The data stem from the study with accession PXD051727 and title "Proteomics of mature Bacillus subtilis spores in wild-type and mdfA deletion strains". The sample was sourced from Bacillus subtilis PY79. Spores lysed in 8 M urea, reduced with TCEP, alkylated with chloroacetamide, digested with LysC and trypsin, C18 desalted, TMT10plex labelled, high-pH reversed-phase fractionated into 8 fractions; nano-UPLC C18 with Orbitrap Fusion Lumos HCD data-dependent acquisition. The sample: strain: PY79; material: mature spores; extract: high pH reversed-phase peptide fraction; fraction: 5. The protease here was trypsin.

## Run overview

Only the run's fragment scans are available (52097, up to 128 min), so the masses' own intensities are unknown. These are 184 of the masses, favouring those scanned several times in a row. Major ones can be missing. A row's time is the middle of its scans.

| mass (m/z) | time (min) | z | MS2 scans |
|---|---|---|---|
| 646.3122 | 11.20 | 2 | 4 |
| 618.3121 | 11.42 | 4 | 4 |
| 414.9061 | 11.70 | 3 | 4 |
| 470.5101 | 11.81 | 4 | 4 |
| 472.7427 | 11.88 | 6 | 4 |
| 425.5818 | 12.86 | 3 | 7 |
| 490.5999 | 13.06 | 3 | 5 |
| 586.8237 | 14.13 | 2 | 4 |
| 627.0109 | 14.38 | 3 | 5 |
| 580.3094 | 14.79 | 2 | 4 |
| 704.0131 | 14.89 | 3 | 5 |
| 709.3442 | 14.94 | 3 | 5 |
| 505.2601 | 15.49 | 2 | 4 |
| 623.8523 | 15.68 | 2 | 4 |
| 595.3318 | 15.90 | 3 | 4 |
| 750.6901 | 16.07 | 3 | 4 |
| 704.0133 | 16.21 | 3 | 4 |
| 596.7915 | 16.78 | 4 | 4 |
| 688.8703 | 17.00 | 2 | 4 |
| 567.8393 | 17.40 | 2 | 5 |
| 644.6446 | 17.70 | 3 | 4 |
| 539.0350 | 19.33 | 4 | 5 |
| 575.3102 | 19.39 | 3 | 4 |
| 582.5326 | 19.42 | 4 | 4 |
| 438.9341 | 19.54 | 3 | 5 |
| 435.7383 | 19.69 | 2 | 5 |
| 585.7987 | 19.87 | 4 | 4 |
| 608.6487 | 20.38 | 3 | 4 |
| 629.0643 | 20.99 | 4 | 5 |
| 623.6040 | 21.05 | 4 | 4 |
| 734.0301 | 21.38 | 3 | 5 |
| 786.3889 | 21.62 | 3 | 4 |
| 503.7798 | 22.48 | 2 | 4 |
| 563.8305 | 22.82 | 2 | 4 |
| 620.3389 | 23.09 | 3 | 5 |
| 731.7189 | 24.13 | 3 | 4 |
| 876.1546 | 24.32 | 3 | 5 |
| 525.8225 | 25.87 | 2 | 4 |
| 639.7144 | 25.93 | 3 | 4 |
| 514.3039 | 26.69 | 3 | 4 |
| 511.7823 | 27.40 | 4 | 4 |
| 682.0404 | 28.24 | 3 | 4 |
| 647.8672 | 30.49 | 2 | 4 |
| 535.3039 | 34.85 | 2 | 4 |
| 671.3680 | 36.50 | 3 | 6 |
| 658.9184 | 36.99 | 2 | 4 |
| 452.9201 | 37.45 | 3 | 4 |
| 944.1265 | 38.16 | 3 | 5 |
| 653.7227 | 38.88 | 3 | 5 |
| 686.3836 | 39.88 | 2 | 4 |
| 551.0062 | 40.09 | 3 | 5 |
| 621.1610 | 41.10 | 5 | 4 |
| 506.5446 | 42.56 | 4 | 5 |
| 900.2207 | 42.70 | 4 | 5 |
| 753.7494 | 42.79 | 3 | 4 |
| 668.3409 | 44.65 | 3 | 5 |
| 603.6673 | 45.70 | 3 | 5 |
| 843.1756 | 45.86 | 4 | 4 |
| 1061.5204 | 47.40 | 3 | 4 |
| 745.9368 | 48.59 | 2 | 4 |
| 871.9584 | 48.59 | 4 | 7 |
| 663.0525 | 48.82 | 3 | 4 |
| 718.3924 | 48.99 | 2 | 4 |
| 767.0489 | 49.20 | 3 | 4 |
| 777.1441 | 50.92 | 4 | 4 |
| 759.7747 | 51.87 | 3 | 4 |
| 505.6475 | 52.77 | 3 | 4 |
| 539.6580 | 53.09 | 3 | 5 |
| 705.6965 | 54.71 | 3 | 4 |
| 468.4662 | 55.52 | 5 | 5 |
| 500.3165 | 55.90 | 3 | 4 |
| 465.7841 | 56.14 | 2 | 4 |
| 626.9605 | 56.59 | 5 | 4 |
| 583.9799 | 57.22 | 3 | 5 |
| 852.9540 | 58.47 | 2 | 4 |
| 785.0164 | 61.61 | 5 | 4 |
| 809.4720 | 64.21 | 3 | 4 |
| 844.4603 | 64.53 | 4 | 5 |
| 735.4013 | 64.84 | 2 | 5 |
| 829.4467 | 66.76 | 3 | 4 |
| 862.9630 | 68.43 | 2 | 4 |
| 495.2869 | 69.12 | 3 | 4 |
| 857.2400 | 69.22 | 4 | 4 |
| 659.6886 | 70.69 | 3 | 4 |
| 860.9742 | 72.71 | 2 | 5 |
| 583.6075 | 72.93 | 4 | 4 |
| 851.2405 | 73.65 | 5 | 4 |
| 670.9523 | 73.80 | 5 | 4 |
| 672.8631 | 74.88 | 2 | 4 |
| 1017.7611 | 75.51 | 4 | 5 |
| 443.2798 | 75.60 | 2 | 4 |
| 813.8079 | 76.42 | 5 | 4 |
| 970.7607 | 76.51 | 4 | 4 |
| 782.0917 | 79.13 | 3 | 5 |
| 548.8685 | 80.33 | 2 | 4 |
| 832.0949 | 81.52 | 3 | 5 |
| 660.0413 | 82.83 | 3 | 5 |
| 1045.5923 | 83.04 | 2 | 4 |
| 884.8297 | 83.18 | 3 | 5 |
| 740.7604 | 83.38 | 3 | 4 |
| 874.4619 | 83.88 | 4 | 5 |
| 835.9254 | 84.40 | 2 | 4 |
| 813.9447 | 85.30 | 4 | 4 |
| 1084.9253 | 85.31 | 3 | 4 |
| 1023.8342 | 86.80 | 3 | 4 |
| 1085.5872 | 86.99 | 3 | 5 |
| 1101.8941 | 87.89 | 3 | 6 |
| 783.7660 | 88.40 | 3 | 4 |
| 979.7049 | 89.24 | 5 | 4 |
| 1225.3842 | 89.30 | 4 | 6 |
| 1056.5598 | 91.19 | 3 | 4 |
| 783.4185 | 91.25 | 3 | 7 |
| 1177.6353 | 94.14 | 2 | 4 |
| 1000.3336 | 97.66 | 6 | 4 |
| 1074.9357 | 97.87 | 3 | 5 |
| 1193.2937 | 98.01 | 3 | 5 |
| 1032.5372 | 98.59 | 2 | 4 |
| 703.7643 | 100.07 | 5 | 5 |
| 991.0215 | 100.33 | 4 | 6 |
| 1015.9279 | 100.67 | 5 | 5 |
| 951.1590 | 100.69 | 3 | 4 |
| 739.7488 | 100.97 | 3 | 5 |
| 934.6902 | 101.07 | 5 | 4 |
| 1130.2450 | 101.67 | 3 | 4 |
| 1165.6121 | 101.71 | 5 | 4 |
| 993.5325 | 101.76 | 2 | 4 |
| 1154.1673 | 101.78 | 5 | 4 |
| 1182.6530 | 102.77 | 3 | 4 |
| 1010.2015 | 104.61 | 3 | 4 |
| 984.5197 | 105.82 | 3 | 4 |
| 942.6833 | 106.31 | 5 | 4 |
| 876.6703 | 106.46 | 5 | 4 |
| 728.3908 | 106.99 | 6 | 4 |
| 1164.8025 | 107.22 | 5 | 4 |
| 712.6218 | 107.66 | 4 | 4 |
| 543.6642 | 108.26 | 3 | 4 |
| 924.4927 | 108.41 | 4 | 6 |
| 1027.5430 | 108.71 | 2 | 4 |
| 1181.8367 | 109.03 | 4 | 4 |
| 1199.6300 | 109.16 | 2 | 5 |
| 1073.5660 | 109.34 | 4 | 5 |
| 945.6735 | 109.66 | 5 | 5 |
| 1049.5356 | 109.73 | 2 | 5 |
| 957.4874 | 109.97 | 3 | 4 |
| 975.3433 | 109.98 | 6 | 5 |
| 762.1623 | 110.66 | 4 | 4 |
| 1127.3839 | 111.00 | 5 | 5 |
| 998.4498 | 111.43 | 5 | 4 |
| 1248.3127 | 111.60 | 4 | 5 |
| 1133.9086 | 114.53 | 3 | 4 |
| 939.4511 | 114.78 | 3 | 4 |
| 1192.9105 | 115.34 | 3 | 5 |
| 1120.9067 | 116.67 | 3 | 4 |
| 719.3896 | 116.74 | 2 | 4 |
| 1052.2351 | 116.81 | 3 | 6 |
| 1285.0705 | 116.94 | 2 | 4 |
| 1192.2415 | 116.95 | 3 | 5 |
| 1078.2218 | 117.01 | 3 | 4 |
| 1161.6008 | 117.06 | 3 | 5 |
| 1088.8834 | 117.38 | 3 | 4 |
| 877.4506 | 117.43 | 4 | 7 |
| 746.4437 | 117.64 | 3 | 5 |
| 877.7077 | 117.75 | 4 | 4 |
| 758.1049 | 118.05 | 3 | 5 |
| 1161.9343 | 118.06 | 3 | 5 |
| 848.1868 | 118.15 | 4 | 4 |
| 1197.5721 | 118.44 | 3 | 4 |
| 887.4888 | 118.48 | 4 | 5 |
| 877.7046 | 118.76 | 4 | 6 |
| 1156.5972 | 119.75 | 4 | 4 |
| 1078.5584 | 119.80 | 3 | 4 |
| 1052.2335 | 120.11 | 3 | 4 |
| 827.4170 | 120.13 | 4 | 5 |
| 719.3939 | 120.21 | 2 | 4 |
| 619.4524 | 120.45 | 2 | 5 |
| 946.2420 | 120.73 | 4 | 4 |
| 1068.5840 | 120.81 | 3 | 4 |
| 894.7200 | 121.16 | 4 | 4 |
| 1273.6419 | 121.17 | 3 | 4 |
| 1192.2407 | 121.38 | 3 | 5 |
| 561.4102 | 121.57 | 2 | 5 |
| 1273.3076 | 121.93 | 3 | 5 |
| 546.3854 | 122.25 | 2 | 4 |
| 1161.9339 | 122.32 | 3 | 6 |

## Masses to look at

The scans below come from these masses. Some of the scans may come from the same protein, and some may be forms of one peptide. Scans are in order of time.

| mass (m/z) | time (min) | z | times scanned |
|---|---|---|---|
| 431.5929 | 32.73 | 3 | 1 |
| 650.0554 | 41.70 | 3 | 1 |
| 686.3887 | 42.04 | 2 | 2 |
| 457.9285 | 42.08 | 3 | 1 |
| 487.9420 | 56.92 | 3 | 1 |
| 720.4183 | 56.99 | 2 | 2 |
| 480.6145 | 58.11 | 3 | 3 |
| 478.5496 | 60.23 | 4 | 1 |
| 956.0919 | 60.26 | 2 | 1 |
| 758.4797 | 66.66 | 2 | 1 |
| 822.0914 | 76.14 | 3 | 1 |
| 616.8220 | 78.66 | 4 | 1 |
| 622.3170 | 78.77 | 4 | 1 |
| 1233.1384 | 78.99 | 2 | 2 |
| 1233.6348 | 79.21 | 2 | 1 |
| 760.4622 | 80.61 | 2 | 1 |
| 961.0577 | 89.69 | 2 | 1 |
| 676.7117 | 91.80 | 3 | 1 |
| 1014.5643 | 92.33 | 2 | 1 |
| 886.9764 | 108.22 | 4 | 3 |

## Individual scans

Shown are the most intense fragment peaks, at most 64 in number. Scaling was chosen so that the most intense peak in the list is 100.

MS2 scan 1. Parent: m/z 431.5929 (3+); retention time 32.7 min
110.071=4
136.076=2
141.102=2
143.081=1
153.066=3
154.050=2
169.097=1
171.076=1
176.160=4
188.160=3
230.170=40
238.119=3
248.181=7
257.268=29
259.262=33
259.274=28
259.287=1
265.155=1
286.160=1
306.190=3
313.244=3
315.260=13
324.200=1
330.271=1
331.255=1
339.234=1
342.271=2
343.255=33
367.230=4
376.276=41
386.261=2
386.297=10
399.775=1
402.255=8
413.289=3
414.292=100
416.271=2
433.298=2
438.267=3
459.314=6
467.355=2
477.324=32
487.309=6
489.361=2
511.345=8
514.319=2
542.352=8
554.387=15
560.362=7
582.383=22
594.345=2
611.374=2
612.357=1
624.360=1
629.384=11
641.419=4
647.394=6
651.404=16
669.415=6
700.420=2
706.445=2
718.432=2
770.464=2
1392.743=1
Possible identities:
  [TMT6plex]-LAPASM[Oxidation]TK[TMT6plex], 0.99
Protein: D-alanyl-D-alanine carboxypeptidase DacF (dacF, P38422)
Peaks accounted for:
- 414.292: b2+
- 376.276: y1+
- 230.170: cleaved tag
- 343.255: b1+
- 477.324: y2+
- 582.383: b4+
- 651.404: b5-H2O+
- 554.387: a4+
- 315.260: a1+
- 386.297: a2+
- 511.345: b3+
- 560.362: y3-CH4SO+
- 459.314: y2-H2O+
- 647.394: y4-CH4SO+
- 669.415: b5+
- 641.419: a5+
- 718.432: y5-CH4SO+
- 141.102: int. AP-CO
- 169.097: int. AP
- 624.360: y3+

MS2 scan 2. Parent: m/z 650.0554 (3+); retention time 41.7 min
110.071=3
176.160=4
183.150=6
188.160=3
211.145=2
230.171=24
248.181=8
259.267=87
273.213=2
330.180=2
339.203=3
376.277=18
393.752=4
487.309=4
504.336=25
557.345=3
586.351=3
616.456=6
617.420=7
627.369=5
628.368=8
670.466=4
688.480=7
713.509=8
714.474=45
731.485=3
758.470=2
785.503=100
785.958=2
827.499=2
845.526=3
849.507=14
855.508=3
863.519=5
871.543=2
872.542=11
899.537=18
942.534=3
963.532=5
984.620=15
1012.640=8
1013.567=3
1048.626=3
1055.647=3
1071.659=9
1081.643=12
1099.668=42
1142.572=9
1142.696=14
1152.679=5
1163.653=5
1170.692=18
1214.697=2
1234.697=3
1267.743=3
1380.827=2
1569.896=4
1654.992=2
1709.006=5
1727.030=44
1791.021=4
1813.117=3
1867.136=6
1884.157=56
Possible identities:
  [TMT6plex]-M[Oxidation]K[TMT6plex]DNISAPIQK[TMT6plex], 0.99
Protein: D-alanyl-D-alanine carboxypeptidase DacF (dacF, P38422)
Peaks accounted for:
- 785.503: y5+
- 714.474: y4+
- 1099.668: y8+
- 504.336: y2+
- 230.171: cleaved tag
- 899.537: b4-CH4SO+
- 1170.692: b7-CH4SO+
- 376.277: y1+
- 872.542: y6+
- 617.420: y3+
- 963.532: b4+
- 1163.653: b6+
- 670.466: b2-CH4SO+
- 487.309: y2-NH3+
- 855.508: y6-NH3+
- 1234.697: b7+
- 339.203: int. PIQ
- 1267.743: b8-CH4SO+
- 1214.697: y9+
- 1380.827: b9-CH4SO+

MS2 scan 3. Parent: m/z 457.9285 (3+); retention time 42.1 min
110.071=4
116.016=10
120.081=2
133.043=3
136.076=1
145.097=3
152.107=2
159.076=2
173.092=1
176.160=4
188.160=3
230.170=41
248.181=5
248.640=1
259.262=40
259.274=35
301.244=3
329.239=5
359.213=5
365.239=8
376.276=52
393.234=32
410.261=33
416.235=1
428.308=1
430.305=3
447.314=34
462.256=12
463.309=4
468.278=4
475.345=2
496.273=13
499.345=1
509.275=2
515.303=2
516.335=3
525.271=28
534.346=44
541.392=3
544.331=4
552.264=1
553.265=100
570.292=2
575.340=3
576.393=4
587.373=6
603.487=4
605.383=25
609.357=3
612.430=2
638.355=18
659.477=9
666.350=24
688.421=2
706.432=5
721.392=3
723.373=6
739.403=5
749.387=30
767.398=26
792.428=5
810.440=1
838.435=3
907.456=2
Possible identities:
  [TMT6plex]-YC[Carbamidomethyl]LTASAK[TMT6plex], 0.99
Protein: D-alanyl-D-alanine carboxypeptidase DacF (dacF, P38422)
Peaks accounted for:
- 553.265: b2+
- 376.276: y1+
- 534.346: y3+
- 230.170: cleaved tag
- 447.314: y2+
- 410.261: y6++
- 393.234: b1+
- 749.387: b4-H2O+
- 525.271: a2+
- 767.398: b4+
- 605.383: y4+
- 666.350: b3+
- 638.355: a3+
- 365.239: a1+
- 587.373: y4-H2O+
- 706.432: y5+
- 739.403: a4+
- 516.335: y3-H2O+
- 133.043: imm. C(cam)
- 145.097: int. TA-CO
- 838.435: b5+
- 159.076: int. AS
- 688.421: y5-H2O+
- 907.456: b6-H2O+
- 810.440: a5+
- 173.092: int. TA
- 136.076: imm. Y

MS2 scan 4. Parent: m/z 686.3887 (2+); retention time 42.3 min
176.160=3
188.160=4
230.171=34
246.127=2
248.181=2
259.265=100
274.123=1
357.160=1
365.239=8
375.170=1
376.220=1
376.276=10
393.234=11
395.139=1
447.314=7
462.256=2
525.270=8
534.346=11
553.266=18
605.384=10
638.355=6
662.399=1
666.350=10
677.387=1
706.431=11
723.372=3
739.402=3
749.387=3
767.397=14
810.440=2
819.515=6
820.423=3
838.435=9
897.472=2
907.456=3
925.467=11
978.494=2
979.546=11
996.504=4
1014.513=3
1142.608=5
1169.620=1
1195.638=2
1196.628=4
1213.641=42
Same neutral mass as scan 3, at another charge and at about the same time. Recurring here: that scan's b3+, b4+, b5+, y1+, y2+, y3+, y4+ and y5+.
Possible identities:
  [TMT6plex]-YC[Carbamidomethyl]LTASAK[TMT6plex], 0.99
Protein: D-alanyl-D-alanine carboxypeptidase DacF (dacF, P38422)
Peaks accounted for:
- 230.171: cleaved tag
- 553.266: b2+
- 767.397: b4+
- 393.234: b1+
- 534.346: y3+
- 706.431: y5+
- 979.546: y7+
- 925.467: b6+
- 666.350: b3+
- 605.384: y4+
- 376.276: y1+
- 838.435: b5+
- 525.270: a2+
- 365.239: a1+
- 447.314: y2+
- 638.355: a3+
- 819.515: y6+
- 996.504: b7+
- 820.423: b5-H2O+
- 749.387: b4-H2O+
- 739.402: a4+
- 907.456: b6-H2O+
- 810.440: a5+
- 978.494: b7-H2O+
- 246.127: int. C[Carbamidomethyl]L-CO
- 897.472: a6+
- 375.170: int. C[Carbamidomethyl]LT
- 357.160: int. C[Carbamidomethyl]LT-H2O
- 274.123: int. C[Carbamidomethyl]L
- 677.387: p-H2O++

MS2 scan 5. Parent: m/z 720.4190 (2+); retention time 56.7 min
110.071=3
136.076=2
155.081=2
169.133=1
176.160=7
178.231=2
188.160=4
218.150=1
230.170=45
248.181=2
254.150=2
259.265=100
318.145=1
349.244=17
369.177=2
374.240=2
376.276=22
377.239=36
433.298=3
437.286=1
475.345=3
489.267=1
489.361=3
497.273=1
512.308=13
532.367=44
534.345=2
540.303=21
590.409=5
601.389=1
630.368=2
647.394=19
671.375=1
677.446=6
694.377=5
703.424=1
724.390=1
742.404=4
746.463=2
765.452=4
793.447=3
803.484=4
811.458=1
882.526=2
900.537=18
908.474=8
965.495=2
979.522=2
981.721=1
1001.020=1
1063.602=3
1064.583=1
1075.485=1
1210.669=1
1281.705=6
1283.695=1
Possible identities:
  [TMT6plex]-FYPGVDGVK[TMT6plex], 0.99
Protein: D-alanyl-D-alanine carboxypeptidase DacF (dacF, P38422)
Peaks accounted for:
- 230.170: cleaved tag
- 532.367: y3+
- 377.239: b1+
- 376.276: y1+
- 540.303: b2+
- 647.394: y4+
- 900.537: y7+
- 349.244: a1+
- 512.308: a2+
- 908.474: b6+
- 694.377: b4+
- 765.452: a5+
- 803.484: y6+
- 793.447: b5+
- 1063.602: y8+
- 475.345: y2+
- 369.177: int. PGVD
- 155.081: int. PG
- 746.463: y5+
- 882.526: y7-H2O+
- 630.368: y4-NH3+
- 965.495: b7+
- 254.150: int. PGV
- 136.076: imm. Y
- 318.145: int. YPG

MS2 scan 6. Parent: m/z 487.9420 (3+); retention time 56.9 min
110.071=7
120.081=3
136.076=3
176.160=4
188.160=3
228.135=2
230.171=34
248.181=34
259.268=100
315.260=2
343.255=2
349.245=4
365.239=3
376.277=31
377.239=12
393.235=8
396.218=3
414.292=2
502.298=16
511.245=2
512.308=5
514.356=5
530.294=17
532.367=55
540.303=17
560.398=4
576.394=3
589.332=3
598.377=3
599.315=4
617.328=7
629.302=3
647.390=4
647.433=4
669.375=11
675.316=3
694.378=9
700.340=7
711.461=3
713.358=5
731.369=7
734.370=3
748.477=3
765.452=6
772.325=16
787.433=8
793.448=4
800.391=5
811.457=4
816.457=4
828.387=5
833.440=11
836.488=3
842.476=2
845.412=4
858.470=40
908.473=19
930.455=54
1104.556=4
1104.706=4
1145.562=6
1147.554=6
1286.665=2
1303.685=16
Compared with scan 5, this peptide measures about 21.98 Da heavier. The peaks in common include that scan's b1+, b2+, b4+, b5+, y1+ and y3+. Shifted by that mass: scan 5's b6+ to 930.455, y4+ to 669.375.
Possible identities:
  [TMT6plex]-FYPGVDGVK[TMT6plex] with a sodium ion in place of a proton (+21.982 Da) (unlocalised), 0.90
Protein: D-alanyl-D-alanine carboxypeptidase DacF (dacF, P38422)
Peaks accounted for:
- 532.367: y3+
- 930.455: b6+
- 230.171: cleaved tag
- 376.277: y1+
- 540.303: b2+
- 377.239: b1+
- 669.375: y4+
- 694.378: b4+
- 765.452: a5+
- 512.308: a2+
- 514.356: y3-H2O+
- 793.448: b5+
- 349.245: a1+
- 120.081: imm. F
- 136.076: imm. Y

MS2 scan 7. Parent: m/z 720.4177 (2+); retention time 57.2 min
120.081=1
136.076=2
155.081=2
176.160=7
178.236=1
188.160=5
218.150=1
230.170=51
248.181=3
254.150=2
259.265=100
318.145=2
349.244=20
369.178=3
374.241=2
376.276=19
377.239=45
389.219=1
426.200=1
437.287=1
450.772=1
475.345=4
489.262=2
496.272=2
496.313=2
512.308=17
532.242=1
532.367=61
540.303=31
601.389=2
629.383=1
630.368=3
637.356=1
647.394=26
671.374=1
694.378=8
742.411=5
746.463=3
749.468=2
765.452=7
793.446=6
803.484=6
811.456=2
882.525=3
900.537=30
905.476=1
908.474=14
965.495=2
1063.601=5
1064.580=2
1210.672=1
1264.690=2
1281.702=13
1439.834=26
The same precursor as scan 5. Recurring here: that scan's y1+, y2+, y3+, y4+, y5+, y6+, y7+ and y8+.
Possible identities:
  [TMT6plex]-FYPGVDGVK[TMT6plex], 0.99
Protein: D-alanyl-D-alanine carboxypeptidase DacF (dacF, P38422)
Peaks accounted for:
- 532.367: y3+
- 230.170: cleaved tag
- 377.239: b1+
- 540.303: b2+
- 900.537: y7+
- 647.394: y4+
- 1439.834: p+
- 349.244: a1+
- 376.276: y1+
- 512.308: a2+
- 908.474: b6+
- 694.378: b4+
- 765.452: a5+
- 803.484: y6+
- 793.446: b5+
- 1063.601: y8+
- 475.345: y2+
- 746.463: y5+
- 882.525: y7-H2O+
- 369.178: int. PGVD
- 630.368: y4-NH3+
- 254.150: int. PGV
- 155.081: int. PG
- 136.076: imm. Y
- 965.495: b7+
- 318.145: int. YPG
- 629.383: y4-H2O+
- 637.356: b3+
- 426.200: int. PGVDG
- 450.772: y7++
- 120.081: imm. F

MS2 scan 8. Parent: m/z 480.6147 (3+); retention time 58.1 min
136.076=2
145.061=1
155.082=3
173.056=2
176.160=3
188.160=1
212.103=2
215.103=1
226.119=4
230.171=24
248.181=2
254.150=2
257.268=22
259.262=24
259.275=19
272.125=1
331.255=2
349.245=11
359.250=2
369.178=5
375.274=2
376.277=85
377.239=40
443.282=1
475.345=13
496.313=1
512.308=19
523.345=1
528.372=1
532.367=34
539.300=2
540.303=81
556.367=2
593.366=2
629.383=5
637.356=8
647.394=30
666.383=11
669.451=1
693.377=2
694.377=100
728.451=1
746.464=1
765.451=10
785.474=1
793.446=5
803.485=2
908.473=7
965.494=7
Same neutral mass as scan 5, in a different charge state. Shared peaks include that scan's b6+, b7+, y1+, y2+, y3+, y4+, y5+ and y6+.
Possible identities:
  [TMT6plex]-FYPGVDGVK[TMT6plex], 0.99
Protein: D-alanyl-D-alanine carboxypeptidase DacF (dacF, P38422)
Peaks accounted for:
- 694.377: b4+
- 376.277: y1+
- 540.303: b2+
- 377.239: b1+
- 532.367: y3+
- 647.394: y4+
- 230.171: cleaved tag
- 512.308: a2+
- 475.345: y2+
- 666.383: a4+
- 349.245: a1+
- 765.451: a5+
- 637.356: b3+
- 965.494: b7+
- 908.473: b6+
- 369.178: int. PGVD
- 629.383: y4-H2O+
- 793.446: b5+
- 155.082: int. PG
- 136.076: imm. Y
- 359.250: y1-NH3+
- 803.485: y6+
- 173.056: int. DG
- 254.150: int. PGV
- 215.103: int. VD
- 145.061: int. DG-CO
- 785.474: y6-H2O+
- 746.464: y5+
- 272.125: int. GVD
- 728.451: y5-H2O+

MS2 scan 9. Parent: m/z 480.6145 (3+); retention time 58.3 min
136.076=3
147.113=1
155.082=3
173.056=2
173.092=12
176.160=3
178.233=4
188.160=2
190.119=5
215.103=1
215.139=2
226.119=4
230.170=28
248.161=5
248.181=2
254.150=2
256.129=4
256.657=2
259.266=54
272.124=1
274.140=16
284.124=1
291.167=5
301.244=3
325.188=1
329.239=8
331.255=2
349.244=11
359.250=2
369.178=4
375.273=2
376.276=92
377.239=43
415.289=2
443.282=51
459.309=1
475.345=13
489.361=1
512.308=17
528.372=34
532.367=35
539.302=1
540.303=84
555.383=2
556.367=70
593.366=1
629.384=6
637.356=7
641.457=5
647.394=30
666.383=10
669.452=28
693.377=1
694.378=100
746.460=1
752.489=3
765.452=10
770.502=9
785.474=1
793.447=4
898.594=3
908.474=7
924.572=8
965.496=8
The same precursor as scan 8 and at about the same time. Recurring here: scan 8's b5+, b6+, b7+, y1+, y2+, y3+, y4+ and y5+.
Possible identities:
  [TMT6plex]-FYPGVDGVK[TMT6plex], 0.99
Protein: D-alanyl-D-alanine carboxypeptidase DacF (dacF, P38422)
Peaks accounted for:
- 694.378: b4+
- 376.276: y1+
- 540.303: b2+
- 377.239: b1+
- 532.367: y3+
- 647.394: y4+
- 230.170: cleaved tag
- 512.308: a2+
- 475.345: y2+
- 349.244: a1+
- 666.383: a4+
- 765.452: a5+
- 965.496: b7+
- 637.356: b3+
- 908.474: b6+
- 629.384: y4-H2O+
- 793.447: b5+
- 369.178: int. PGVD
- 155.082: int. PG
- 136.076: imm. Y
- 359.250: y1-NH3+
- 254.150: int. PGV
- 173.056: int. DG
- 215.103: int. VD
- 746.460: y5+
- 785.474: y6-H2O+
- 272.124: int. GVD

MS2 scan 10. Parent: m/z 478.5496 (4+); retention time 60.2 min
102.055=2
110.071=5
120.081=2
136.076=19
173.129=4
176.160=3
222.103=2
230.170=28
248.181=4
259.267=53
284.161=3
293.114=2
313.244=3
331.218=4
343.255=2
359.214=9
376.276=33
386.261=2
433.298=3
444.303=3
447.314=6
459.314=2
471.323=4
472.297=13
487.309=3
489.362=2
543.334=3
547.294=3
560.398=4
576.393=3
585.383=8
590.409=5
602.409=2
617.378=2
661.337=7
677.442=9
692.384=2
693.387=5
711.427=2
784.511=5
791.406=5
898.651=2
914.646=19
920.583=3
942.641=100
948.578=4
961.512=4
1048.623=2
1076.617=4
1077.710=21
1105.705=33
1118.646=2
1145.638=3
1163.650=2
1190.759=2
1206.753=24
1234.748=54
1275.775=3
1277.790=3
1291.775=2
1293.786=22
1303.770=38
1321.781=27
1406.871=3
Possible identities:
  [TMT6plex]-ELLK[TMT6plex]YESITK[TMT6plex], 0.99
Protein: D-alanyl-D-alanine carboxypeptidase DacF (dacF, P38422)
Peaks accounted for:
- 942.641: b4+
- 1234.748: b6+
- 1303.770: b7-H2O+
- 1105.705: b5+
- 376.276: y1+
- 230.170: cleaved tag
- 1321.781: b7+
- 1206.753: a6+
- 1293.786: a7+
- 1077.710: a5+
- 136.076: imm. Y
- 914.646: a4+
- 472.297: b2+
- 677.442: y4+
- 359.214: b1+
- 585.383: b3+
- 590.409: y3+
- 331.218: a1+
- 444.303: a2+
- 102.055: imm. E
- 459.314: y2-H2O+
- 293.114: int. YE

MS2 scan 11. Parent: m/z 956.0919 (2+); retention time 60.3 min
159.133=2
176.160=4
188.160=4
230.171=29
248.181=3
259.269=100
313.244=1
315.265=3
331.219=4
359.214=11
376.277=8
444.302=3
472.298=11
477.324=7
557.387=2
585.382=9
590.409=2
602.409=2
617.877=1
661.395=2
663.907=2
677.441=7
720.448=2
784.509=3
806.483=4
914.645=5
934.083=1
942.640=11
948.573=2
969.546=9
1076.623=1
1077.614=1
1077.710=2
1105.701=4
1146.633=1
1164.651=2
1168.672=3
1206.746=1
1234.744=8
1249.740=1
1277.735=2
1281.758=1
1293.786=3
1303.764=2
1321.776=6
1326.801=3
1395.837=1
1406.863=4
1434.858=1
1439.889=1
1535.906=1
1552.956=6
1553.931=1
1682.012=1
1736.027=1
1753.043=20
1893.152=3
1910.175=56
Same neutral mass as scan 10, in a different charge state and at about the same time. Recurring here: scan 10's b3+, b4+, b5+, b6+, b7+, y1+, y3+ and y4+.
Possible identities:
  [TMT6plex]-ELLK[TMT6plex]YESITK[TMT6plex], 0.99
Protein: D-alanyl-D-alanine carboxypeptidase DacF (dacF, P38422)
Peaks accounted for:
- 230.171: cleaved tag
- 942.640: b4+
- 472.298: b2+
- 359.214: b1+
- 969.546: y6+
- 585.382: b3+
- 376.277: y1+
- 1234.744: b6+
- 477.324: y2+
- 677.441: y4+
- 1321.776: b7+
- 914.645: a4+
- 1105.701: b5+
- 331.219: a1+
- 806.483: y5+
- 1406.863: a8+
- 1326.801: y7+
- 444.302: a2+
- 1293.786: a7+
- 590.409: y3+
- 661.395: b7++
- 557.387: a3+
- 1077.710: a5+
- 720.448: y8++
- 1303.764: b7-H2O+
- 663.907: y7++
- 1434.858: b8+
- 617.877: b6++
- 1206.746: a6+
- 1439.889: y8+
- 1535.906: b9+

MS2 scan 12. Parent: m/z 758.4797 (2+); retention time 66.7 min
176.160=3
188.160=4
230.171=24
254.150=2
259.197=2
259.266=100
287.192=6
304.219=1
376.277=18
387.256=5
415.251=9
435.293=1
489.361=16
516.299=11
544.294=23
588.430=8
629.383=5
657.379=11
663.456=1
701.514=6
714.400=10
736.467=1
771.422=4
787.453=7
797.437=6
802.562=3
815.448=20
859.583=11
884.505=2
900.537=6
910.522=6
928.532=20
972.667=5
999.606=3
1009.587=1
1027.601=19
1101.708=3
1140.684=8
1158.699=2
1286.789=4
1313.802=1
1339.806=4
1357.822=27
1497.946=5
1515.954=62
Possible identities:
  [TMT6plex]-GQELGTLVLK[TMT6plex], 0.99
Protein: D-alanyl-D-alanine carboxypeptidase DacF (dacF, P38422)
Peaks accounted for:
- 1515.954: p+
- 230.171: cleaved tag
- 544.294: b3+
- 815.448: b6+
- 928.532: b7+
- 1027.601: b8+
- 376.277: y1+
- 489.361: y2+
- 859.583: y6+
- 516.299: a3+
- 657.379: b4+
- 714.400: b5+
- 415.251: b2+
- 588.430: y3+
- 1140.684: b9+
- 787.453: a6+
- 910.522: b7-H2O+
- 287.192: b1+
- 900.537: a7+
- 701.514: y4+
- 797.437: b6-H2O+
- 972.667: y7+
- 387.256: a2+
- 629.383: a4+
- 802.562: y5+
- 999.606: a8+
- 1101.708: y8+
- 259.197: a1+
- 1009.587: b8-H2O+

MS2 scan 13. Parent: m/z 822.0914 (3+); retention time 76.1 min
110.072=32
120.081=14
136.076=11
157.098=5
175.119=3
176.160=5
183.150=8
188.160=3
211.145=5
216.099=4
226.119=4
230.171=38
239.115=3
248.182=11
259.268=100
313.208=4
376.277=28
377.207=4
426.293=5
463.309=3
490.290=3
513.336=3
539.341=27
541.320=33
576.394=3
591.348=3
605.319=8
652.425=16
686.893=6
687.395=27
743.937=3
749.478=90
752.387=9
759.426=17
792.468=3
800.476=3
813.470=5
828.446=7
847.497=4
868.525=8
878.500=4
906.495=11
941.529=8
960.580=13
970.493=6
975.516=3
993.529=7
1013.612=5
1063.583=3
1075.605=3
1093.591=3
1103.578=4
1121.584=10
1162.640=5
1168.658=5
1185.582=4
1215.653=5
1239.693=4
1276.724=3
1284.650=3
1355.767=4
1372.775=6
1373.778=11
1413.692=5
Possible identities:
  [TMT6plex]-M[Oxidation]LDFAFSQYETHPLYK[TMT6plex], 0.99
Protein: D-alanyl-D-alanine carboxypeptidase DacF (dacF, P38422)
Peaks accounted for:
- 749.478: y4+
- 230.171: cleaved tag
- 541.320: b3-CH4SO+
- 110.072: imm. H
- 376.277: y1+
- 539.341: y2+
- 759.426: b5-CH4SO+
- 652.425: y3+
- 120.081: imm. F
- 906.495: b6-CH4SO+
- 136.076: imm. Y
- 1121.584: b8-CH4SO+
- 752.387: b4+
- 605.319: b3+
- 993.529: b7-CH4SO+
- 970.493: b6+
- 1413.692: b10-CH4SO+
- 426.293: b2-CH4SO+
- 1185.582: b8+
- 377.207: b1+
- 1284.650: b9-CH4SO+
- 490.290: b2+

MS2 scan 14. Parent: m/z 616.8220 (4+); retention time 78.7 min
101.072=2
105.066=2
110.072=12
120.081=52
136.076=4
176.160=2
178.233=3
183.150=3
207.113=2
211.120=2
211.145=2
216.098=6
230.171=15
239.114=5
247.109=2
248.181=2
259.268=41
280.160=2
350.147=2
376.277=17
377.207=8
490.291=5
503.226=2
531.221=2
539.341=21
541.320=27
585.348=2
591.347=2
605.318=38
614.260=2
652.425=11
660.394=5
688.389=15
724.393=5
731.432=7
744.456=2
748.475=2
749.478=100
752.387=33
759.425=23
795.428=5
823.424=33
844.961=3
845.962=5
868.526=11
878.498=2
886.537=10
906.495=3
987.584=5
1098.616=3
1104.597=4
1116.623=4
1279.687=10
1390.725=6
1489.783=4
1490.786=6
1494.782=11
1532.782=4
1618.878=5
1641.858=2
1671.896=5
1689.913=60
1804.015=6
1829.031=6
Same neutral mass as scan 13, at another charge, but 3 min later. Shared peaks include that scan's b1+, b2+, b3+, b4+, y1+, y2+, y3+ and y4+.
Possible identities:
  [TMT6plex]-M[Oxidation]LDFAFSQYETHPLYK[TMT6plex], 0.99
Protein: D-alanyl-D-alanine carboxypeptidase DacF (dacF, P38422)
Peaks accounted for:
- 749.478: y4+
- 120.081: imm. F
- 605.318: b3+
- 823.424: b5+
- 752.387: b4+
- 541.320: b3-CH4SO+
- 759.425: b5-CH4SO+
- 539.341: y2+
- 376.277: y1+
- 688.389: b4-CH4SO+
- 230.171: cleaved tag
- 110.072: imm. H
- 652.425: y3+
- 1494.782: y10+
- 1279.687: y8+
- 886.537: y5+
- 377.207: b1+
- 216.098: int. SQ
- 1390.725: y9-NH3+
- 724.393: a4+
- 987.584: y6+
- 239.114: int. TH
- 490.291: b2+
- 795.428: a5+
- 1116.623: y7+
- 136.076: imm. Y
- 1098.616: y7-H2O+
- 183.150: int. PL-CO
- 906.495: b6-CH4SO+
- 211.120: int. TH-CO
- 531.221: int. YETH
- 1641.858: y11+
- 101.072: imm. Q
- 211.145: int. PL

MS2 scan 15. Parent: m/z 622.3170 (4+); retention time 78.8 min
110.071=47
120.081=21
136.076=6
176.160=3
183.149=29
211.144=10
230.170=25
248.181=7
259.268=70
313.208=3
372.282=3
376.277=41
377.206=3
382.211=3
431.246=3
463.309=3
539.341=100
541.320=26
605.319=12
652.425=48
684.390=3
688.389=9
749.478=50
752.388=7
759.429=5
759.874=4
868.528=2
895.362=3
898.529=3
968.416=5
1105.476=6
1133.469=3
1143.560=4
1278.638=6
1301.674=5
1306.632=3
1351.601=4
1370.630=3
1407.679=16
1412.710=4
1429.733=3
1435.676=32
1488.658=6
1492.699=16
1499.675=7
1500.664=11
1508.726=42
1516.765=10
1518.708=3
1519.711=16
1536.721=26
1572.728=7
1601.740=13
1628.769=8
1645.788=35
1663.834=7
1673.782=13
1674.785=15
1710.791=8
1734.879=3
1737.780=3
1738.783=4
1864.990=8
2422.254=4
Compared with scan 14, this peptide measures about 21.98 Da heavier. Shared peaks include scan 14's b1+, b3+, b4+, y1+, y2+, y3+ and y4+. Shifted by that mass: scan 14's y8+ to 1301.674, y10+ to 1516.765, y11+ to 1663.834.
Possible identities:
  [TMT6plex]-M[Oxidation]LDFAFSQYETHPLYK[TMT6plex] + a sodium ion in place of a proton (+21.982 Da) (site open), 0.90
Protein: D-alanyl-D-alanine carboxypeptidase DacF (dacF, P38422)
Peaks accounted for:
- 539.341: y2+
- 749.478: y4+
- 652.425: y3+
- 110.071: imm. H
- 376.277: y1+
- 1435.676: b10-CH4SO+
- 183.149: int. PL-CO
- 541.320: b3-CH4SO+
- 1536.721: b11-CH4SO+
- 230.170: cleaved tag
- 120.081: imm. F
- 1674.785: b12-CH4SO+ isotope
- 1673.782: b12-CH4SO+
- 605.319: b3+
- 211.144: int. PL
- 1516.765: y10+
- 688.389: b4-CH4SO+
- 1499.675: b10+
- 1663.834: y11+
- 752.388: b4+
- 136.076: imm. Y
- 759.429: b5-CH4SO+
- 1301.674: y8+
- 1738.783: b12+ isotope
- 1412.710: y9-NH3+
- 377.206: b1+
- 1734.879: y12+
- 1429.733: y9+
- 1737.780: b12+

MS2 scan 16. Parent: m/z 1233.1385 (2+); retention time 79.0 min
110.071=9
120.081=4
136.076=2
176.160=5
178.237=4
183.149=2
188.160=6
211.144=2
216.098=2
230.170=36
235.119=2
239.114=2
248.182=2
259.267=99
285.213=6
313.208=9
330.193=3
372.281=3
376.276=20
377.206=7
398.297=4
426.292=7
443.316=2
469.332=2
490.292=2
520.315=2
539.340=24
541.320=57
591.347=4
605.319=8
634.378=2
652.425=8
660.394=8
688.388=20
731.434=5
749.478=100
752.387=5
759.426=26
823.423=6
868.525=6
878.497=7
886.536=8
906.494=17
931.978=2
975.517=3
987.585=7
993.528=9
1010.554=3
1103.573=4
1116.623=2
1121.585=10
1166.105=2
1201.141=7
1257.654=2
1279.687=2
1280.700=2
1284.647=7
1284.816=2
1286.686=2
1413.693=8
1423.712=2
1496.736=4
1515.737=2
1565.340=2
Possible identities:
  [TMT6plex]-M[Oxidation]LDFAFSQYETHPLYK[TMT6plex] via the M+1 peak, 0.99
Protein: D-alanyl-D-alanine carboxypeptidase DacF (dacF, P38422)
Peaks accounted for:
- 749.478: y4+
- 541.320: b3-CH4SO+
- 230.170: cleaved tag
- 759.426: b5-CH4SO+
- 539.340: y2+
- 376.276: y1+
- 688.388: b4-CH4SO+
- 906.494: b6-CH4SO+
- 1121.585: b8-CH4SO+
- 110.071: imm. H
- 993.528: b7-CH4SO+
- 1413.693: b10-CH4SO+
- 652.425: y3+
- 886.536: y5+
- 605.319: b3+
- 1284.647: b9-CH4SO+
- 426.292: b2-CH4SO+
- 987.585: y6+
- 377.206: b1+
- 823.423: b5+
- 752.387: b4+
- 120.081: imm. F
- 1116.623: y7+
- 1280.700: y8+ isotope
- 136.076: imm. Y
- 490.292: b2+
- 1279.687: y8+

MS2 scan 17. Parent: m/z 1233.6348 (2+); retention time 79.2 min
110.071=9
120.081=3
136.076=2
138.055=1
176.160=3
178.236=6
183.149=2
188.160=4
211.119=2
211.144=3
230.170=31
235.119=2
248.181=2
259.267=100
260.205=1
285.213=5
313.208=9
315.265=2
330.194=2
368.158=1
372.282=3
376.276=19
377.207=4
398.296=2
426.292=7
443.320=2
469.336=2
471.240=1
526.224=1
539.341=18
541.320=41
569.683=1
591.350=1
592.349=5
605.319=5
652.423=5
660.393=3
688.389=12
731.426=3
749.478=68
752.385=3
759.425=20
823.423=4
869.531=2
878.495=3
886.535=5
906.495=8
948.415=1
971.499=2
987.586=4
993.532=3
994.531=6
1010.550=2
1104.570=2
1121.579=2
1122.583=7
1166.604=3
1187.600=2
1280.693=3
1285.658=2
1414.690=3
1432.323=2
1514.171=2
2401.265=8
Possible identities:
  [TMT6plex]-M[Oxidation]LDFAFSQYETHPLYK[TMT6plex] via the M+2 peak, 0.95
Protein: D-alanyl-D-alanine carboxypeptidase DacF (dacF, P38422)
Peaks accounted for:
- 749.478: y4+
- 541.320: b3-CH4SO+
- 230.170: cleaved tag
- 759.425: b5-CH4SO+
- 376.276: y1+
- 539.341: y2+
- 688.389: b4-CH4SO+
- 110.071: imm. H
- 906.495: b6-CH4SO+
- 1122.583: b8-CH4SO+ isotope
- 426.292: b2-CH4SO+
- 994.531: b7-CH4SO+ isotope
- 605.319: b3+
- 652.423: y3+
- 886.535: y5+
- 987.586: y6+
- 823.423: b5+
- 377.207: b1+
- 120.081: imm. F
- 752.385: b4+
- 993.532: b7-CH4SO+
- 1121.579: b8-CH4SO+
- 136.076: imm. Y
- 368.158: int. ETH

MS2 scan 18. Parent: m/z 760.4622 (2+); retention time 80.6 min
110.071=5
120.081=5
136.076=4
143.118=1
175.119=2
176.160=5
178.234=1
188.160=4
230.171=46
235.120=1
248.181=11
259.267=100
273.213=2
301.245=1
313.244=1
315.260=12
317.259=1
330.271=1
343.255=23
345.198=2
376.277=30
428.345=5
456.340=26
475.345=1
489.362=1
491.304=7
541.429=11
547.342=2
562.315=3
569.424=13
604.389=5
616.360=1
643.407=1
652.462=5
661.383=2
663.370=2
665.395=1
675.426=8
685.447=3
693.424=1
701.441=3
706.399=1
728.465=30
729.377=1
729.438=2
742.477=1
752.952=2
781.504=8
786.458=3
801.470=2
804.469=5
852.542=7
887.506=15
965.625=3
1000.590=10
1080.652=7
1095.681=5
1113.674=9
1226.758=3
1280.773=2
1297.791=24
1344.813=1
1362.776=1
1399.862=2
Possible identities:
  [TMT6plex]-LLIM[Oxidation]EALDK[TMT6plex], 0.99
Protein: D-alanyl-D-alanine carboxypeptidase DacF (dacF, P38422)
Peaks accounted for:
- 230.171: cleaved tag
- 376.277: y1+
- 728.465: p-CH4SO++
- 456.340: b2+
- 343.255: b1+
- 887.506: y6-CH4SO+
- 569.424: b3+
- 315.260: a1+
- 541.429: a3+
- 1000.590: y7-CH4SO+
- 1113.674: y8-CH4SO+
- 675.426: y4+
- 781.504: b5-CH4SO+
- 1080.652: b8-CH4SO+
- 852.542: b6-CH4SO+
- 491.304: y2+
- 804.469: y5+
- 652.462: b4-CH4SO+
- 428.345: a2+
- 604.389: y3+
- 786.458: y5-H2O+
- 965.625: b7-CH4SO+

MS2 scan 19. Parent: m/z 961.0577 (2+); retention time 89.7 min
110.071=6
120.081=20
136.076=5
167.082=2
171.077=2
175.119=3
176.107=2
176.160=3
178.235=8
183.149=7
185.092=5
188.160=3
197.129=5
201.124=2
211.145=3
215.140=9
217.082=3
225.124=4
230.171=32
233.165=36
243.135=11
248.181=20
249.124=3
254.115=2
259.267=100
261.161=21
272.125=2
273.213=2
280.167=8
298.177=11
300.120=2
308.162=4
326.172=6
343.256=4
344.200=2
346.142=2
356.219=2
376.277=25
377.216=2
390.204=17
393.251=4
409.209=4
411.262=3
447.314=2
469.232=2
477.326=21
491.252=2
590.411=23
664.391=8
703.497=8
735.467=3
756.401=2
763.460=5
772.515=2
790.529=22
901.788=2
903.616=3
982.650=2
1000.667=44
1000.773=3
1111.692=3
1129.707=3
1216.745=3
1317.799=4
Possible identities:
  FIELTTSEPISILTK[TMT6plex], 0.99
Protein: D-alanyl-D-alanine carboxypeptidase DacF (dacF, P38422)
Peaks accounted for:
- 1000.667: y7+
- 233.165: a2+
- 230.171: cleaved tag
- 376.277: y1+
- 590.411: y3+
- 790.529: y5+
- 261.161: b2+
- 477.326: y2+
- 120.081: imm. F
- 390.204: b3+
- 243.135: int. IE
- 298.177: int. PIS
- 215.140: int. LT
- 703.497: y4+
- 280.167: int. PIS-H2O
- 183.149: int. PI-CO
- 197.129: int. LT-H2O
- 225.124: int. IE-H2O
- 1317.799: y10+
- 211.145: int. PI
- 411.262: int. PISI
- 1129.707: y8+
- 1216.745: y9+
- 903.616: y6+
- 217.082: int. SE
- 1111.692: y8-H2O+
- 772.515: y5-H2O+
- 982.650: y7-H2O+
- 201.124: int. IS
- 356.219: int. IEL

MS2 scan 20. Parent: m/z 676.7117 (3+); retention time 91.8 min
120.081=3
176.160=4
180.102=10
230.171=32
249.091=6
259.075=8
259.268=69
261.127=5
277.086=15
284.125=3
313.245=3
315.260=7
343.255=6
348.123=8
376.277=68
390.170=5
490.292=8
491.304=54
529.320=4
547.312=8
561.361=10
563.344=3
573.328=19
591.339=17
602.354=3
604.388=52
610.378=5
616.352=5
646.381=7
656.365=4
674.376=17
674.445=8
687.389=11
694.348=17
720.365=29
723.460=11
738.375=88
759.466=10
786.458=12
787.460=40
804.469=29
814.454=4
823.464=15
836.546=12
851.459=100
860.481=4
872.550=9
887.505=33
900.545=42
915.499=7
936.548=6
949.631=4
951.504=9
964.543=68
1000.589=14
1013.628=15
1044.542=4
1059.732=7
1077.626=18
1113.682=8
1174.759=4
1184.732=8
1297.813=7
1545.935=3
Compared with scan 18, this peptide measures about 508.20 Da heavier. Recurring here: scan 18's b1+, y1+, y2+, y3+ and y5+. Moved by the same mass: that scan's b2+ to 964.543 (b6+ here), b3+ to 1077.626 (b7+ here).
Possible identities:
  [TMT6plex]-IM[Dioxidation]TMLLIM[Oxidation]EALDK[TMT6plex], 0.65
  [TMT6plex]-IMTM[Dioxidation]LLIM[Oxidation]EALDK[TMT6plex], 0.25
The peaks do not settle the modification site.
Protein: D-alanyl-D-alanine carboxypeptidase DacF (dacF, P38422)
Peaks accounted for, taking the likeliest candidate:
- 851.459: b5+
- 738.375: b4+
- 964.543: b6+
- 376.277: y1+
- 491.304: y2+
- 604.388: y3+
- 887.505: y6-CH4SO+
- 230.171: cleaved tag
- 720.365: b4-H2O+
- 804.469: y5+
- 1077.626: b7+
- 277.086: int. M[Oxidation]E
- 823.464: a5+
- 1000.589: y7-CH4SO+
- 786.458: y5-H2O+
- 951.504: y6+
- 348.123: int. M[Oxidation]EA
- 259.075: int. M[Oxidation]E-H2O
- 1113.682: y8-CH4SO+
- 315.260: a1+
- 343.255: b1+
- 936.548: a6+
- 249.091: int. M[Oxidation]E-CO
- 390.170: int. IM[Oxidation]E
- 261.127: int. IM[Oxidation]

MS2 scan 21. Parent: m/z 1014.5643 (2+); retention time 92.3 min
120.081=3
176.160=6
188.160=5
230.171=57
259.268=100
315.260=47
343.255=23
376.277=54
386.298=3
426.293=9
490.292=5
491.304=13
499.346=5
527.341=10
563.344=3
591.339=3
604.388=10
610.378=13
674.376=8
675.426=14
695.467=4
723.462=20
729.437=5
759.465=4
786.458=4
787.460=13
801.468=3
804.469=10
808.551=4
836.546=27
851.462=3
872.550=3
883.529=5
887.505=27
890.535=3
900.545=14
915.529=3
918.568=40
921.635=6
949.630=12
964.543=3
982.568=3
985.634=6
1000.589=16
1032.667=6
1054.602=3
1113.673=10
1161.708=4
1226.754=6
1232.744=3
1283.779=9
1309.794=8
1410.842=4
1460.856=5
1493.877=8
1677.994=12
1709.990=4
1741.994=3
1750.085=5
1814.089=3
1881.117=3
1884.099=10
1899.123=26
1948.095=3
Against scan 18, this peptide measures about 508.20 Da heavier. The peaks in common include that scan's b1+, y1+, y2+, y3+, y4+ and y5+. Shifted by that mass: that scan's b2+ to 964.543 (b6+ here).
Possible identities:
  [TMT6plex]-IMTM[Dioxidation]LLIM[Oxidation]EALDK[TMT6plex], 0.60
  [TMT6plex]-IM[Dioxidation]TMLLIM[Oxidation]EALDK[TMT6plex], 0.30
The peaks do not settle the modification site.
Protein: D-alanyl-D-alanine carboxypeptidase DacF (dacF, P38422)
Peaks accounted for, taking the likeliest candidate:
- 230.171: cleaved tag
- 376.277: y1+
- 315.260: a1+
- 887.505: y6-CH4SO+
- 343.255: b1+
- 1000.589: y7-CH4SO+
- 675.426: y4+
- 491.304: y2+
- 1113.673: y8-CH4SO+
- 604.388: y3+
- 804.469: y5+
- 1226.754: y9-CH4SO+
- 786.458: y5-H2O+
- 851.462: b5+
- 964.543: b6+
- 982.568: p-CH4SO++

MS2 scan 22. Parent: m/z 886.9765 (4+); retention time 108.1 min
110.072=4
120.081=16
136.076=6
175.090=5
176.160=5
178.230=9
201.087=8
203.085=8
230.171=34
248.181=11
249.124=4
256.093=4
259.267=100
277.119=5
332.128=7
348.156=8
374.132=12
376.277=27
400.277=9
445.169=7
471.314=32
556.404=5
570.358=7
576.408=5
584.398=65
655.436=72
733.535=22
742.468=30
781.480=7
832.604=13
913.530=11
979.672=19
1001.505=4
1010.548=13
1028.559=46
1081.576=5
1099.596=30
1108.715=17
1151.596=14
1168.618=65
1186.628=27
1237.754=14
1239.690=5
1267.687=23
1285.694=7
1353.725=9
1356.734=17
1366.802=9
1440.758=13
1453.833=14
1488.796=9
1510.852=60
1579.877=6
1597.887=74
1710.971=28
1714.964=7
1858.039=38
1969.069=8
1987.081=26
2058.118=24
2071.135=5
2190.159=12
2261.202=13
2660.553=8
Possible identities:
  [TMT6plex]-GIAIASGNDASVAMAEFISGSEEEFVK[TMT6plex]K[TMT6plex], 0.99
Protein: D-alanyl-D-alanine carboxypeptidase DacF (dacF, P38422)
Peaks accounted for:
- 1597.887: y10+
- 655.436: b5+
- 1168.618: b11-H2O+
- 584.398: b4+
- 1510.852: y9+
- 1028.559: b9+
- 1858.039: y12+
- 230.171: cleaved tag
- 471.314: b3+
- 1099.596: b10+
- 742.468: b6+
- 1710.971: y11+
- 1186.628: b11+
- 376.277: y1+
- 1987.081: y13+
- 2058.118: y14+
- 1267.687: b12-H2O+
- 733.535: y2+
- 979.672: y4+
- 1108.715: y5+
- 1356.734: b13+
- 120.081: imm. F
- 1453.833: y8+
- 1237.754: y6+
- 832.604: y3+
- 1010.548: b9-H2O+
- 374.132: int. SGND
- 913.530: b8+
- 400.277: b2+
- 1366.802: y7+
- 201.087: int. AE
- 203.085: int. AM
- 348.156: int. AEF
- 1969.069: y13-H2O+
- 332.128: int. MAE
- 1285.694: b12+
- 781.480: b7-H2O+
- 1579.877: y10-H2O+
- 277.119: int. EF
- 556.404: a4+
- 1081.576: b10-H2O+
- 175.090: int. AM-CO
- 249.124: int. EF-CO

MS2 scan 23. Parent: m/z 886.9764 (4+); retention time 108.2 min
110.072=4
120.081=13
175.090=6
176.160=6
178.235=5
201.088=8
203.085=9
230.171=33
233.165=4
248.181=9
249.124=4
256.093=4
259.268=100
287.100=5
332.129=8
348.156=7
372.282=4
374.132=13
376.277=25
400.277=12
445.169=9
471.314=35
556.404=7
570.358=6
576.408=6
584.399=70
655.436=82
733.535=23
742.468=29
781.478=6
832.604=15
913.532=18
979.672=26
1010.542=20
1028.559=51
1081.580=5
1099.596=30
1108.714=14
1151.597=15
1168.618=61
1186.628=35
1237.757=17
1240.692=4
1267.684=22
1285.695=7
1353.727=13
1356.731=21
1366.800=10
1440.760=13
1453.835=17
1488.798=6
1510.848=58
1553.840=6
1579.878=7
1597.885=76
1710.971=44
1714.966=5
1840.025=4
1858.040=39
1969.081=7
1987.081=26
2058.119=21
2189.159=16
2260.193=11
The same precursor as scan 22 and at about the same time. Recurring here: scan 22's y7+, y8+, y9+, y10+, y11+, y12+, y13+ and y14+.
Possible identities:
  [TMT6plex]-GIAIASGNDASVAMAEFISGSEEEFVK[TMT6plex]K[TMT6plex], 0.99
Protein: D-alanyl-D-alanine carboxypeptidase DacF (dacF, P38422)
Peaks accounted for:
- 655.436: b5+
- 1597.885: y10+
- 584.399: b4+
- 1168.618: b11-H2O+
- 1510.848: y9+
- 1028.559: b9+
- 1710.971: y11+
- 1858.040: y12+
- 471.314: b3+
- 1186.628: b11+
- 230.171: cleaved tag
- 1099.596: b10+
- 742.468: b6+
- 1987.081: y13+
- 979.672: y4+
- 376.277: y1+
- 733.535: y2+
- 1267.684: b12-H2O+
- 2058.119: y14+
- 1356.731: b13+
- 1010.542: b9-H2O+
- 913.532: b8+
- 1453.835: y8+
- 1237.757: y6+
- 2189.159: y15+
- 832.604: y3+
- 1108.714: y5+
- 120.081: imm. F
- 374.132: int. SGND
- 400.277: b2+
- 2260.193: y16+
- 1366.800: y7+
- 203.085: int. AM
- 201.088: int. AE
- 332.129: int. MAE
- 1285.695: b12+
- 1969.081: y13-H2O+
- 556.404: a4+
- 348.156: int. AEF
- 1579.878: y10-H2O+
- 781.478: b7-H2O+
- 175.090: int. AM-CO
- 1081.580: b10-H2O+
- 287.100: int. GND
- 372.282: a2+
- 1840.025: y12-H2O+

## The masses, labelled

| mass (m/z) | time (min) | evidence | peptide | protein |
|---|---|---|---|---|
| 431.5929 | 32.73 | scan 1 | [TMT6plex]-LAPASM[Oxidation]TK[TMT6plex] | dacF |
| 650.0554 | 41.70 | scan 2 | [TMT6plex]-M[Oxidation]K[TMT6plex]DNISAPIQK[TMT6plex] | dacF |
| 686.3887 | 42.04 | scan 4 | [TMT6plex]-YC[Carbamidomethyl]LTASAK[TMT6plex] | dacF |
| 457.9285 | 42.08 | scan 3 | [TMT6plex]-YC[Carbamidomethyl]LTASAK[TMT6plex] | dacF |
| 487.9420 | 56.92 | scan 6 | [TMT6plex]-FYPGVDGVK[TMT6plex] with a sodium ion in place of a proton (+21.982 Da) (unlocalised) | dacF |
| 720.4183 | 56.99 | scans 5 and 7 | [TMT6plex]-FYPGVDGVK[TMT6plex] | dacF |
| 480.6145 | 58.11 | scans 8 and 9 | [TMT6plex]-FYPGVDGVK[TMT6plex] | dacF |
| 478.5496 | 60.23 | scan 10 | [TMT6plex]-ELLK[TMT6plex]YESITK[TMT6plex] | dacF |
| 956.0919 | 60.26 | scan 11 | [TMT6plex]-ELLK[TMT6plex]YESITK[TMT6plex] | dacF |
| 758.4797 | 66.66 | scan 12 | [TMT6plex]-GQELGTLVLK[TMT6plex] | dacF |
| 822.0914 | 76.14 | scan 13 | [TMT6plex]-M[Oxidation]LDFAFSQYETHPLYK[TMT6plex] | dacF |
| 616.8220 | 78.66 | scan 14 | [TMT6plex]-M[Oxidation]LDFAFSQYETHPLYK[TMT6plex] | dacF |
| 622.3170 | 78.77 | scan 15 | [TMT6plex]-M[Oxidation]LDFAFSQYETHPLYK[TMT6plex], carrying a sodium ion in place of a proton (+21.982 Da) at an undetermined site | dacF |
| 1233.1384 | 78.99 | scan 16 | [TMT6plex]-M[Oxidation]LDFAFSQYETHPLYK[TMT6plex] via the M+1 peak | dacF |
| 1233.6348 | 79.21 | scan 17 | [TMT6plex]-M[Oxidation]LDFAFSQYETHPLYK[TMT6plex] via the M+2 peak | dacF |
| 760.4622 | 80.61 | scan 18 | [TMT6plex]-LLIM[Oxidation]EALDK[TMT6plex] | dacF |
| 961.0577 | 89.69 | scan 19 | FIELTTSEPISILTK[TMT6plex] | dacF |
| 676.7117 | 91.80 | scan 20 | [TMT6plex]-IM[Dioxidation]TMLLIM[Oxidation]EALDK[TMT6plex] (site uncertain) | dacF |
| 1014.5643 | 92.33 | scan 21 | [TMT6plex]-IMTM[Dioxidation]LLIM[Oxidation]EALDK[TMT6plex] (site uncertain) | dacF |
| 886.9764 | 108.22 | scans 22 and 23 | [TMT6plex]-GIAIASGNDASVAMAEFISGSEEEFVK[TMT6plex]K[TMT6plex] | dacF |

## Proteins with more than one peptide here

- Scans 1, 2, 3, 4, 5, 6, 7, 8, 9, 10, 11, 12, 13, 14, 15, 16, 17, 18, 19, 20, 21, 22 and 23: 11 peptides of D-alanyl-D-alanine carboxypeptidase DacF (dacF, P38422). These scans cover residues 60-80, 119-146, 185-194, 222-230, 239-246, 272-287, 304-318 and 332-352 of its 389 residues.